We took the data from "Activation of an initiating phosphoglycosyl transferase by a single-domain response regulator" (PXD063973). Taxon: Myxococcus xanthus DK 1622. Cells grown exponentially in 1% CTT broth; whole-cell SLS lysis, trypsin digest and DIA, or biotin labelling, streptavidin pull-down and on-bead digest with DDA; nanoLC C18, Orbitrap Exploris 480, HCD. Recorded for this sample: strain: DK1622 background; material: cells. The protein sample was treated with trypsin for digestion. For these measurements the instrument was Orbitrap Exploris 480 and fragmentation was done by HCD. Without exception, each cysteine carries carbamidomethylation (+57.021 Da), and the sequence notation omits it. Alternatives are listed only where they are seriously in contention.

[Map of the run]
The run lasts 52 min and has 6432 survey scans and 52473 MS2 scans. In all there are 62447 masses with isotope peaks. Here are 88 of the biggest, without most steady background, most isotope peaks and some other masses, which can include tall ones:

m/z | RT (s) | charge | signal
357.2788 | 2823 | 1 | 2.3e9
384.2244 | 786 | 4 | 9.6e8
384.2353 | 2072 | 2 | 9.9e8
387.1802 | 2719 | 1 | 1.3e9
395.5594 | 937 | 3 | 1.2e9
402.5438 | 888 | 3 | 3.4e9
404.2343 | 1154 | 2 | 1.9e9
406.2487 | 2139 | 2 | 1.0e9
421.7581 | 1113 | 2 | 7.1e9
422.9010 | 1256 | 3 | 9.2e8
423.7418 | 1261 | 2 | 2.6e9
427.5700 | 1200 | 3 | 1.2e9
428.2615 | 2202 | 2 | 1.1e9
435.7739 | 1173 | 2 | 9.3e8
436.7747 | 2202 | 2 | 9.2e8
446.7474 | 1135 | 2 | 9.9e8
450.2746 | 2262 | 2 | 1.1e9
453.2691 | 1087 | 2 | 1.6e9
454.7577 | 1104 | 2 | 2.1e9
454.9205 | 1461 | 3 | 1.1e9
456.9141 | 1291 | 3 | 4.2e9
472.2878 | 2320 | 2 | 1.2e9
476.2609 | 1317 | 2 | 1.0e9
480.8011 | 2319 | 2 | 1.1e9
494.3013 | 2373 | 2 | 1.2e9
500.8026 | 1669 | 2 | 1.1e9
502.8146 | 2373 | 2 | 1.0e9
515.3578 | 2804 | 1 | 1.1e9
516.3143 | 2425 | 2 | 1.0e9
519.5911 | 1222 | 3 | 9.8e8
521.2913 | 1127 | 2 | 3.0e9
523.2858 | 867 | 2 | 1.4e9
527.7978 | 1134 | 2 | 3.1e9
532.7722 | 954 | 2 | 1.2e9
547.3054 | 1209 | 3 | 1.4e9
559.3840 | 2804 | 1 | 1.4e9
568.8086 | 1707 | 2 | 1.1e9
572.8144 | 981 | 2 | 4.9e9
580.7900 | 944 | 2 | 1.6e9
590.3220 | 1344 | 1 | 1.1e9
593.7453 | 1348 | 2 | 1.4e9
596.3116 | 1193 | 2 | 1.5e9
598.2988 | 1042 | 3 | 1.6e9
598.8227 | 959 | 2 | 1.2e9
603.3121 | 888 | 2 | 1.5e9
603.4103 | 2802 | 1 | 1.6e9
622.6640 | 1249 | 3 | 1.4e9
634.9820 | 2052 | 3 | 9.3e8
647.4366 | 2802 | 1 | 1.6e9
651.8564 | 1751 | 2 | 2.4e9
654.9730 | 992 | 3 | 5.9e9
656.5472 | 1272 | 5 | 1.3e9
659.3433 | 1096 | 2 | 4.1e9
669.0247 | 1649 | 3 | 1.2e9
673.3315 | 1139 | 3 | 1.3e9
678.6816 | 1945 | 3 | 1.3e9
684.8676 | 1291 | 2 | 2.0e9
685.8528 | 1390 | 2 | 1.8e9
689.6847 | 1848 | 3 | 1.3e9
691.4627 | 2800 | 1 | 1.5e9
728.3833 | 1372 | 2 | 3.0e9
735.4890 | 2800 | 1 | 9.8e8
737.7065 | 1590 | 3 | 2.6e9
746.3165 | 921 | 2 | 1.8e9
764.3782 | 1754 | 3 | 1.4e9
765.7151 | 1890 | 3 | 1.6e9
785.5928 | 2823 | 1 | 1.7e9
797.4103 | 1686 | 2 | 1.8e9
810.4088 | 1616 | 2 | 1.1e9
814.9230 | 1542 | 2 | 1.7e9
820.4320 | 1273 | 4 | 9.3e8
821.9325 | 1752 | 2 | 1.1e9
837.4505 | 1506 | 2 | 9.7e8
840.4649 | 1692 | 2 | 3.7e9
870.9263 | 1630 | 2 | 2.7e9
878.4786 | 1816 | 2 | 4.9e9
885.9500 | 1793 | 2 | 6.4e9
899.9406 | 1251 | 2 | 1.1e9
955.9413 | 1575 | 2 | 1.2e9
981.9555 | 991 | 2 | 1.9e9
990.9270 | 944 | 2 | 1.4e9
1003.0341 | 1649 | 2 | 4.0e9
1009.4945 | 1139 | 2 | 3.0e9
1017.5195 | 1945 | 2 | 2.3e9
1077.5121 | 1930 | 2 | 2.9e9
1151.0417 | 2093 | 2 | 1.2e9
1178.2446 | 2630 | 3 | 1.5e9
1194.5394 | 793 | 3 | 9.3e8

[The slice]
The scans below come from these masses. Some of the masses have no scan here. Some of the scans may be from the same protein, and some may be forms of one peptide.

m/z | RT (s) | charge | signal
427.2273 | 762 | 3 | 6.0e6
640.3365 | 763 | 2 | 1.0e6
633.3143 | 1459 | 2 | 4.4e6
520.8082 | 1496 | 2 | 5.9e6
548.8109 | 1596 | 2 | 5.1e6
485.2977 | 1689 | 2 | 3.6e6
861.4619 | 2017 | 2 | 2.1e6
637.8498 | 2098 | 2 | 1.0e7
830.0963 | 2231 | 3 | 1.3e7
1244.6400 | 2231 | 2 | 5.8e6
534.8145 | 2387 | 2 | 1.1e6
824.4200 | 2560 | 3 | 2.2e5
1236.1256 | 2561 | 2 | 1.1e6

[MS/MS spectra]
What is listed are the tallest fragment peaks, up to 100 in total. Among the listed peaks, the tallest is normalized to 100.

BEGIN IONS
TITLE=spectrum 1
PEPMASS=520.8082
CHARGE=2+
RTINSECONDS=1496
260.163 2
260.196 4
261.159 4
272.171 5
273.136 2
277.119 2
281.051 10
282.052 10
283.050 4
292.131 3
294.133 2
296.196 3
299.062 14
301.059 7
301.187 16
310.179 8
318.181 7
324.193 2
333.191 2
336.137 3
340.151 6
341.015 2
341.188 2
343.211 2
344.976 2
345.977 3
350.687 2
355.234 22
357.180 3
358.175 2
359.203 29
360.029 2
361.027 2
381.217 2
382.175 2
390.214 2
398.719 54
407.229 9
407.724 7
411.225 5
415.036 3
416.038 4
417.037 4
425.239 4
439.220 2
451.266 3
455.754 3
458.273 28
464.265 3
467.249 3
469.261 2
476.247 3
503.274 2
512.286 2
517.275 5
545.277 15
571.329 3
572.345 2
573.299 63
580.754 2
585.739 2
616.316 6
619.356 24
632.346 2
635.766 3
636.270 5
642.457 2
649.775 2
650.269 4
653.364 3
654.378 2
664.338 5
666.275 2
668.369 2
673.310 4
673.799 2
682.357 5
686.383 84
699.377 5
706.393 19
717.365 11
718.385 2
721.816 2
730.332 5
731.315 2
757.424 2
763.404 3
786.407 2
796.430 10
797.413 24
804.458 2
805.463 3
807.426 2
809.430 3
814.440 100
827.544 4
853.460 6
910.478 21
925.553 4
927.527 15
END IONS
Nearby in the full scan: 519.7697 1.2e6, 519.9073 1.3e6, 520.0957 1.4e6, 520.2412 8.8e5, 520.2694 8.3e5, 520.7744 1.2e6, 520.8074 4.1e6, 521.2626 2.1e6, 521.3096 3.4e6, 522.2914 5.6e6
Peptide: LLQLDVSRP
ID confidence: 0.99
Source protein: TIGR04552 family protein (MXAN_4858, Q1D2V7)
Peaks accounted for: y2 (272.171) | y3 (359.203) | y4 (458.273) | y5 (573.299) | y6 (686.383) | y7 (814.440) | y7++ (407.724) | y8 (927.527) | y8++ (464.265) | b3 (355.234) | b8 (925.553) | y6-H2O (668.369) | y7-H2O (796.430) | y7-NH3 (797.413) | y7-H2O++ (398.719) | y8-NH3++ (455.754) | internal VSR (343.211)

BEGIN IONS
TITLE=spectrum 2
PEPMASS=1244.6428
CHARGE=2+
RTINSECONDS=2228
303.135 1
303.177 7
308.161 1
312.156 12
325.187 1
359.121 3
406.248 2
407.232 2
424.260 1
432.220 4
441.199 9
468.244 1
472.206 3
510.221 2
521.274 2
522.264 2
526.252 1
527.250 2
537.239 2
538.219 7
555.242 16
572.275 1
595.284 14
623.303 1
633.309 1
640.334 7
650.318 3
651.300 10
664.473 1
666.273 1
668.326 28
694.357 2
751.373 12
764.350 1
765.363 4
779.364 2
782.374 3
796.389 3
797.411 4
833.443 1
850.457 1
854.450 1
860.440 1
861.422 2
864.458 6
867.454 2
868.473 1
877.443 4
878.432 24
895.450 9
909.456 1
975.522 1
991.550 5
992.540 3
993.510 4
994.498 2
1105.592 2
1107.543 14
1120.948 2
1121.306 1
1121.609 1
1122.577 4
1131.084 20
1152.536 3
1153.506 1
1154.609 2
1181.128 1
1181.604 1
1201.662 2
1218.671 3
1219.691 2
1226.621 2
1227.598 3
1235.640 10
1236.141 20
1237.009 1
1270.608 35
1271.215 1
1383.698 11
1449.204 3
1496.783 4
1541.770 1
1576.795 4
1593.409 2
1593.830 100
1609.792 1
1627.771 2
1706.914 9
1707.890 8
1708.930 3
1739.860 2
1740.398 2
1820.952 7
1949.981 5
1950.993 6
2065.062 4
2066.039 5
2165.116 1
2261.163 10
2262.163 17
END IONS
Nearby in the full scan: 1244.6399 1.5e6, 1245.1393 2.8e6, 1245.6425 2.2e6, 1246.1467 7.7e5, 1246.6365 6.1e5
Peptide: QVPVDENLPLIYNELGVYEGAR
ID confidence: 0.99
Source protein: Lipoprotein (MXAN_6185, Q1CZ57)
Peaks accounted for: y3 (303.177) | y4 (432.220) | y5 (595.284) | y6 (694.357) | y7 (751.373) | y8 (864.458) | y9 (993.510) | y10 (1107.543) | y11 (1270.608) | y12 (1383.698) | y13 (1496.783) | y14 (1593.830) | y14++ (797.411) | y15 (1706.914) | y16 (1820.952) | y17 (1949.981) | y18 (2065.062) | y20 (2261.163) | y20++ (1131.084) | b3 (325.187) | b4 (424.260) | b6 (668.326) | b7 (782.374) | b8 (895.450) | b10 (1105.592) | b11 (1218.671) | y14-NH3 (1576.795) | y20-NH3++ (1122.577) | b3-NH3 (308.161) | b4-H2O (406.248) | b4-NH3 (407.232) | b5-H2O (521.274) | b5-NH3 (522.264) | b6-H2O (650.318) | b6-NH3 (651.300) | b7-H2O (764.350) | b8-H2O (877.443) | b8-NH3 (878.432) | b11-NH3 (1201.662) | a6 (640.334) | a8 (867.454) | parent-H2O++ (1235.640) | parent-NH3++ (1236.141) | internal PVD (312.156) | internal DEN (359.121) | internal PVDE (441.199) | internal DENL (472.206) | internal PVDEN (555.242) | y17 13C (1950.993) | y20 13C (2262.163)

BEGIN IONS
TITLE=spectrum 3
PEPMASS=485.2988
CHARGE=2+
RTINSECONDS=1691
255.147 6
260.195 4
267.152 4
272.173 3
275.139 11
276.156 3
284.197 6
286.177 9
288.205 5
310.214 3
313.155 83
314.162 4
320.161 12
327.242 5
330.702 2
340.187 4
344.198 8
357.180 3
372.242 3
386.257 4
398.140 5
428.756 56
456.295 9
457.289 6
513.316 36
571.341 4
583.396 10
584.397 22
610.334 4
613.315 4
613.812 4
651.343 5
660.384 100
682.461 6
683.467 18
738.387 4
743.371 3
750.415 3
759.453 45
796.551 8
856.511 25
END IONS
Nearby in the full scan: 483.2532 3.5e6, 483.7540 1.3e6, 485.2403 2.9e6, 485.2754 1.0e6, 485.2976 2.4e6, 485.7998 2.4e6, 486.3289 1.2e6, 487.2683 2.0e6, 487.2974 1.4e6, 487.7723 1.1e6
Peptide: IPVFGPALR
ID confidence: 0.99
Source protein: 1-acyl-sn-glycerol-3-phosphate acyltransferase (MXAN_5578, Q1D0V6)
Peaks accounted for: y2 (288.205) | y4 (456.295) | y5 (513.316) | y6 (660.384) | y7 (759.453) | y8 (856.511) | y8++ (428.756) | b3 (310.214) | internal PVF (344.198)

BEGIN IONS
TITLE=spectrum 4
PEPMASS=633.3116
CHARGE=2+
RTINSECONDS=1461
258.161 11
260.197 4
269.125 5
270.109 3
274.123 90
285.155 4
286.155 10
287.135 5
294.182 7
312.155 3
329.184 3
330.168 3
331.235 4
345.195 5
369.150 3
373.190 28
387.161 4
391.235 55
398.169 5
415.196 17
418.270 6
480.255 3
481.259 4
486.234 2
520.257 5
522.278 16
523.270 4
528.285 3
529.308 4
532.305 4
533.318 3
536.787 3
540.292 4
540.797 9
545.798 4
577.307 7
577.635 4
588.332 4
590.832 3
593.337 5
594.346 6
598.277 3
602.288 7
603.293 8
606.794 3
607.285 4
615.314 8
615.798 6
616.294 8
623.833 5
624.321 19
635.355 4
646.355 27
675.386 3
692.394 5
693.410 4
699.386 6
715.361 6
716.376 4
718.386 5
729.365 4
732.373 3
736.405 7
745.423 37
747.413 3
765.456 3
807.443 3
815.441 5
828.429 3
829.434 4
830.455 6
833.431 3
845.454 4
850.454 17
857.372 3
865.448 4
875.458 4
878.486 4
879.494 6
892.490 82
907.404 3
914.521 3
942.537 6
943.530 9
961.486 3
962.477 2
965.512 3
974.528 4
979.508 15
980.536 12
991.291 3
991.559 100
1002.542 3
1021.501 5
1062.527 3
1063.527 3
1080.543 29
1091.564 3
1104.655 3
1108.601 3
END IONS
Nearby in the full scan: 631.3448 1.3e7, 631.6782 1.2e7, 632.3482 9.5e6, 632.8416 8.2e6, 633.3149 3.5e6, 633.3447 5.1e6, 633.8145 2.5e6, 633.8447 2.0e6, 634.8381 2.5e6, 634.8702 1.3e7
Peptide: GQTENTLMPFK
ID confidence: 0.99
Source protein: TIGR04552 family protein (MXAN_4858, Q1D2V7)
Peaks accounted for: y2 (294.182) | y3 (391.235) | y4 (522.278) | y5 (635.355) | y6 (736.405) | y7 (850.454) | y8 (979.508) | y9 (1080.543) | b3 (287.135) | y6-H2O (718.386) | y7-NH3 (833.431) | y8-H2O (961.486) | y8-NH3 (962.477) | y9-H2O (1062.527) | y9-NH3 (1063.527) | b3-H2O (269.125) | b3-NH3 (270.109) | b4-H2O (398.169) | b8-H2O (857.372) | internal NTL (329.184)

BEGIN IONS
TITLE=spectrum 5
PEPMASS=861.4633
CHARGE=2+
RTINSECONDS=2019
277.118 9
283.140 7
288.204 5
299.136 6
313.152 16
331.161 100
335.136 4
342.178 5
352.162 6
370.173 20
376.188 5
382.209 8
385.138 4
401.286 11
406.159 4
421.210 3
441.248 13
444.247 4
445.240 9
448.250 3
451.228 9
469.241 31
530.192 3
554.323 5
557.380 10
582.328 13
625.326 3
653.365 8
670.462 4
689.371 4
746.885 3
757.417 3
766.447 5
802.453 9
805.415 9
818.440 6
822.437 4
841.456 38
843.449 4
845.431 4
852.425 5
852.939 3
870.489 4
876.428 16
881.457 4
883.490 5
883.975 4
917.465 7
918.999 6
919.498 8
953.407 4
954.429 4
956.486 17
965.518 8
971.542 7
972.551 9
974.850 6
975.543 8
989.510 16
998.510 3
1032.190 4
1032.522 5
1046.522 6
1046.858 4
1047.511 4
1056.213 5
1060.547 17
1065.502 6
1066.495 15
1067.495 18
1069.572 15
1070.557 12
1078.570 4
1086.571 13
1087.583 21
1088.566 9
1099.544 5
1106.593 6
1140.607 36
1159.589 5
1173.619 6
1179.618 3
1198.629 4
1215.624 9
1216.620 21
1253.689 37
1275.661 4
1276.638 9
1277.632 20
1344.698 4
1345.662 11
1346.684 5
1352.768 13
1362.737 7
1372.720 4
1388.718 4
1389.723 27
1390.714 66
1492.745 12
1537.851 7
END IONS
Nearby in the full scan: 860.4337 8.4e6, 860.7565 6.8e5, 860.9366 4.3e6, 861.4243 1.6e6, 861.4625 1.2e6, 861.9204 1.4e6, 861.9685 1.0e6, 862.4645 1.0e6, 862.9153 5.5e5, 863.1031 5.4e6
Peptide: SPGGAVIAIDPWLSNPK
ID confidence: 0.99
Source protein: UPF0173 metal-dependent hydrolase MXAN_1394 (MXAN_1394, Q1DCH2)
Peaks accounted for: y4 (445.240) | y7 (841.456) | y8 (956.486) | y9 (1069.572) | y10 (1140.607) | y11 (1253.689) | y12 (1352.768) | y15 (1537.851) | b4 (299.136) | b5 (370.173) | b6 (469.241) | b7 (582.328) | b8 (653.365) | b9 (766.447) | b5-H2O (352.162) | b6-H2O (451.228) | a5 (342.178) | a6 (441.248) | internal PGGA (283.140) | internal PGGAV (382.209)

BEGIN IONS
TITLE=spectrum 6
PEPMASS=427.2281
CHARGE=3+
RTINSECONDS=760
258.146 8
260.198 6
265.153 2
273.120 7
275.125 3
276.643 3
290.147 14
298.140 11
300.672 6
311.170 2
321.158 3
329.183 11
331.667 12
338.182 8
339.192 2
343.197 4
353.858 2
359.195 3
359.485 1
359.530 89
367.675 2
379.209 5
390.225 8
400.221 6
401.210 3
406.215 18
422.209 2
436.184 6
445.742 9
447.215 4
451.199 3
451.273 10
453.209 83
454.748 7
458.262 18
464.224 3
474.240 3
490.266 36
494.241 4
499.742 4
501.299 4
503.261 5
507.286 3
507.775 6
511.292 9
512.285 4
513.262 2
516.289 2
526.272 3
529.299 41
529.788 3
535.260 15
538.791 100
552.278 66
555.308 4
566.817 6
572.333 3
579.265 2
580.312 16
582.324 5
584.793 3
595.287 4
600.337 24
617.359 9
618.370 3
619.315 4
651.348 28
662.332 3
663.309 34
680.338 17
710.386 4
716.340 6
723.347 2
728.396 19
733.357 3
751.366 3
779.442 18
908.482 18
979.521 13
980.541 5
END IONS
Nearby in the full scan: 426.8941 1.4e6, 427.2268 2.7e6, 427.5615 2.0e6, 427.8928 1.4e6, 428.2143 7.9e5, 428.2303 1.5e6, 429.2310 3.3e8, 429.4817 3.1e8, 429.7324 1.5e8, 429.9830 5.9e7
Peptide: KETVAAQVYDR
ID confidence: 0.99
Source protein: TIGR04552 family protein (MXAN_4858, Q1D2V7)
Peaks accounted for: y2 (290.147) | y3 (453.209) | y4 (552.278) | y4++ (276.643) | y5 (680.338) | b2 (258.146) | b3 (359.195) | b4 (458.262) | b5 (529.299) | b5++ (265.153) | b6 (600.337) | b6++ (300.672) | b7 (728.396) | y2-NH3 (273.120) | y3-NH3 (436.184) | y5-H2O (662.332) | y5-NH3 (663.309) | y5-H2O++ (331.667) | y6-H2O (733.357) | y6-NH3++ (367.675) | b5-H2O (511.292) | b6-H2O (582.324) | b7-H2O (710.386) | internal TVAA (343.197)

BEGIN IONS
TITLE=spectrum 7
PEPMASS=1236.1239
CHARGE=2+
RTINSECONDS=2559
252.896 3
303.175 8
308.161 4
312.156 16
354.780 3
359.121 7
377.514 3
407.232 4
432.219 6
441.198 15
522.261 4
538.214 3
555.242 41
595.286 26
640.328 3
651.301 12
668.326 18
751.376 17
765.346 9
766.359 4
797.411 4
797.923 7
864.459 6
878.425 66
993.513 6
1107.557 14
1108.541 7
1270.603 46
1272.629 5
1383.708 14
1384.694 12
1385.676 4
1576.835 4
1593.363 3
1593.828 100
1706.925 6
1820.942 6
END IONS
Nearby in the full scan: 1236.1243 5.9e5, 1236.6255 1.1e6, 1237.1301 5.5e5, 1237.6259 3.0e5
Compared with scan 2, the neutral mass is about 17.04 Da lighter. The peaks in common include that scan's y9, y10, y11, y12, y14, y14++, y15 and y16. Moved by the same mass: scan 2's b4 to 407.232, b6 to 651.301, b7 to 765.346, b8 to 878.425.
Peptide: [-17.0265]-QVPVDENLPLIYNELGVYEGAR
ID confidence: 0.99
Source protein: Lipoprotein (MXAN_6185, Q1CZ57)
Peaks accounted for: y3 (303.175) | y4 (432.219) | y5 (595.286) | y7 (751.376) | y8 (864.459) | y9 (993.513) | y10 (1107.557) | y11 (1270.603) | y12 (1383.708) | y14 (1593.828) | y14++ (797.411) | y15 (1706.925) | y16 (1820.942) | b3 (308.161) | b4 (407.232) | b5 (522.261) | b6 (651.301) | b7 (765.346) | b8 (878.425) | internal PVD (312.156) | internal DEN (359.121) | internal PVDE (441.198) | internal PVDEN (555.242) | internal PVDENL (668.326)

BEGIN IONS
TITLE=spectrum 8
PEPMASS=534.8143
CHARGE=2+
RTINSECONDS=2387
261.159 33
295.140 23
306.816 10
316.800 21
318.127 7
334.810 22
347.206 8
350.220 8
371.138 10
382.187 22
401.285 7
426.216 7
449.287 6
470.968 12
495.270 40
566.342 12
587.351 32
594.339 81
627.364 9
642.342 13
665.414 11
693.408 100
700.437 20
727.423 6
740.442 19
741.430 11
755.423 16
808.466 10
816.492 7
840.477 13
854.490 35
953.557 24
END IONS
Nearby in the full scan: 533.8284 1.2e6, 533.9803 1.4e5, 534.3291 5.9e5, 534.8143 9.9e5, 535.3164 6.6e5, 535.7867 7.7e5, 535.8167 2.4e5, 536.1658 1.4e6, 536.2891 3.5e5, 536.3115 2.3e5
Peptide: LFPFHLVVP
ID confidence: 0.98
Source protein: TIGR04552 family protein (MXAN_4858, Q1D2V7)
Peaks accounted for: y7 (808.466) | b2 (261.159) | b5 (642.342) | b6 (755.423) | b7 (854.490) | b8 (953.557) | a6 (727.423) | internal HLV (350.220) | internal PFH (382.187) | internal HLVV (449.287) | internal PFHL (495.270) | internal PFHLV (594.339) | internal PFHLVV (693.408)

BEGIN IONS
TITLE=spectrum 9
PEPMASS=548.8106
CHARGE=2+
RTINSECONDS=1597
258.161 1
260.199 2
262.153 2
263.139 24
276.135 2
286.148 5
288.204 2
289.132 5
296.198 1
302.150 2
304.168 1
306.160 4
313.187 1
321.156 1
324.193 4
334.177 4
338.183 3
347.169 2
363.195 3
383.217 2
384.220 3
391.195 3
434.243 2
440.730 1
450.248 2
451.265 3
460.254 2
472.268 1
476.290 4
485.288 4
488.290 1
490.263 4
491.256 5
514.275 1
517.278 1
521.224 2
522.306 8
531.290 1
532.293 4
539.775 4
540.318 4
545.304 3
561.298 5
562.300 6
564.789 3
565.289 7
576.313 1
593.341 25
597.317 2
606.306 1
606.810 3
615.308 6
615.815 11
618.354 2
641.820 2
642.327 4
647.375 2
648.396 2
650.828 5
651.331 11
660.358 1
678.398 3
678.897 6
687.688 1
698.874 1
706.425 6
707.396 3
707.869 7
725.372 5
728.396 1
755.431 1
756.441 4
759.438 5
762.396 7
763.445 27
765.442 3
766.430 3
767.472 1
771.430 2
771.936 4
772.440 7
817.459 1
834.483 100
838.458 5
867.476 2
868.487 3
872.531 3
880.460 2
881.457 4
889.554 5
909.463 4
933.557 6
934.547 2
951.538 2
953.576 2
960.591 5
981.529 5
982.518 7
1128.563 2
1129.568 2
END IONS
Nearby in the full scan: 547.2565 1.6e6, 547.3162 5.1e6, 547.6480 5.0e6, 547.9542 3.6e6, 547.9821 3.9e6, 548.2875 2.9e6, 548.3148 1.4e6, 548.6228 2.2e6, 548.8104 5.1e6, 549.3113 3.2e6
Peptide: YVAKAELFR
ID confidence: 0.80
Source protein: 1-acyl-sn-glycerol-3-phosphate acyltransferase (MXAN_5578, Q1D0V6), if the peptide is right
Peaks accounted for: y6 (763.445) | y7 (834.483) | y8 (933.557) | b2 (263.139) | b3 (334.177) | y7-NH3 (817.459)
Likely co-fragmented peptide: HAQLFQLLK [z=2] - y2 (260.199) | b4 (450.248) | b5 (597.317) | b6 (725.372) | b7 (838.458) | y7 (889.554) | b8 (951.538) | y8 (960.591)

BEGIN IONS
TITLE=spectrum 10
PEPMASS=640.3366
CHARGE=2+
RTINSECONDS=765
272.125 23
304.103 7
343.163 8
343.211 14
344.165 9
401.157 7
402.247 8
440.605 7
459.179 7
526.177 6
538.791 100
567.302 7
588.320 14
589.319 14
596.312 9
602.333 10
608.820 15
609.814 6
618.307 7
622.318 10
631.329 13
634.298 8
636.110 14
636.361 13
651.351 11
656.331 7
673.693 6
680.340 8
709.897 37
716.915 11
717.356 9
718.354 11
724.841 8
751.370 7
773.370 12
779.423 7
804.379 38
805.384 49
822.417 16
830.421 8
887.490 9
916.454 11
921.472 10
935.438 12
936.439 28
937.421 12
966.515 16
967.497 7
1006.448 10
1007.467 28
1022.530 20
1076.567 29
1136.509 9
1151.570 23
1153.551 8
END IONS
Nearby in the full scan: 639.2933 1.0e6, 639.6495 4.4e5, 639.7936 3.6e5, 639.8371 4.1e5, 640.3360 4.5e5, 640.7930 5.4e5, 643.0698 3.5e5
Peptide: KETVAAQVYDR
ID confidence: 0.99
Source protein: TIGR04552 family protein (MXAN_4858, Q1D2V7)
Peaks accounted for: y5 (680.340) | y6 (751.370) | y7 (822.417) | y8 (921.472) | y9 (1022.530) | y10 (1151.570) | y7-NH3 (805.384) | parent-H2O++ (631.329)
Likely co-fragmented peptide: AAEAMSEADVQR [z=2] - b3 (272.125) | b4 (343.163) | y3 (402.247) | y6 (717.356)

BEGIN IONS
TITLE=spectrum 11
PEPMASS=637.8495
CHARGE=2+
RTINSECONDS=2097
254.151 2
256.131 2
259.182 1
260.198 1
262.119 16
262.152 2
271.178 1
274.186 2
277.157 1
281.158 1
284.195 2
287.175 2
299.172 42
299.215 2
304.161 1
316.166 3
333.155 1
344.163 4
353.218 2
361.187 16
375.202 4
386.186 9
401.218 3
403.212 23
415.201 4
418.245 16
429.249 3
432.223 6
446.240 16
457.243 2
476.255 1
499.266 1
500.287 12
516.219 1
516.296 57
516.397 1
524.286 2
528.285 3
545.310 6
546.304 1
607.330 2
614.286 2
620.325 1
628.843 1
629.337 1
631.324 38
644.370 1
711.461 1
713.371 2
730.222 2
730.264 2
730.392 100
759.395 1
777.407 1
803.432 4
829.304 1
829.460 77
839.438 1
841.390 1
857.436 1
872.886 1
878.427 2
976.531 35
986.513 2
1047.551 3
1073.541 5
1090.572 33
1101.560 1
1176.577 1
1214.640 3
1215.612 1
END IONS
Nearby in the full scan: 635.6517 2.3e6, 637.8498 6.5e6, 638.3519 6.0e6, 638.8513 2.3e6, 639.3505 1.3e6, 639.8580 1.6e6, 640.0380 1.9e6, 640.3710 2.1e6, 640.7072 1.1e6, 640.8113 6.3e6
Peptide: ALNFVVDLPMR
ID confidence: 0.99
Source protein: TIGR04552 family protein (MXAN_4858, Q1D2V7)
Peaks accounted for: y3 (403.212) | y4 (516.296) | y5 (631.324) | y5++ (316.166) | y6 (730.392) | y7 (829.460) | y8 (976.531) | y9 (1090.572) | b3 (299.172) | b4 (446.240) | b5 (545.310) | y3-NH3 (386.186) | y4-NH3 (499.266) | y6-NH3 (713.371) | y9-NH3 (1073.541) | b3-H2O (281.158) | b5-NH3 (528.285) | a3 (271.178) | a4 (418.245) | parent-H2O++ (628.843) | parent-NH3++ (629.337) | internal NF (262.119) | internal NFV (361.187) | internal LNF (375.202)

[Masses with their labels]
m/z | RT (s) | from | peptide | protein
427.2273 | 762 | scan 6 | KETVAAQVYDR | TIGR04552 family protein (Q1D2V7)
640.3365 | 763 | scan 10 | KETVAAQVYDR | TIGR04552 family protein (Q1D2V7)
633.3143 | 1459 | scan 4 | GQTENTLMPFK | TIGR04552 family protein (Q1D2V7)
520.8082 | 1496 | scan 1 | LLQLDVSRP | TIGR04552 family protein (Q1D2V7)
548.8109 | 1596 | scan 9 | YVAKAELFR (uncertain) | 1-acyl-sn-glycerol-3-phosphate acyltransferase (Q1D0V6), if the peptide is right
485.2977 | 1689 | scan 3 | IPVFGPALR | 1-acyl-sn-glycerol-3-phosphate acyltransferase (Q1D0V6)
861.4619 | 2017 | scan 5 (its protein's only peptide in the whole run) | SPGGAVIAIDPWLSNPK | MXAN_1394 (rests on one peptide)
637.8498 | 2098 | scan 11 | ALNFVVDLPMR | TIGR04552 family protein (Q1D2V7)
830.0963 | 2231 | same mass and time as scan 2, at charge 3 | QVPVDENLPLIYNELGVYEGAR | Lipoprotein (Q1CZ57)
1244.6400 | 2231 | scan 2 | QVPVDENLPLIYNELGVYEGAR | Lipoprotein (Q1CZ57)
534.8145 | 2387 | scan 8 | LFPFHLVVP | TIGR04552 family protein (Q1D2V7)
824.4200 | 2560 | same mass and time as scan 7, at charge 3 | [-17.0265]-QVPVDENLPLIYNELGVYEGAR | Lipoprotein (Q1CZ57)
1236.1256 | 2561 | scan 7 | [-17.0265]-QVPVDENLPLIYNELGVYEGAR | Lipoprotein (Q1CZ57)

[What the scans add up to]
- Scans 1, 4, 6, 8, 10 and 11: 5 peptides of TIGR04552 family protein (MXAN_4858, Q1D2V7). These scans cover residues 81-89, 216-226, 250-269 and 309-319 of its 389 residues.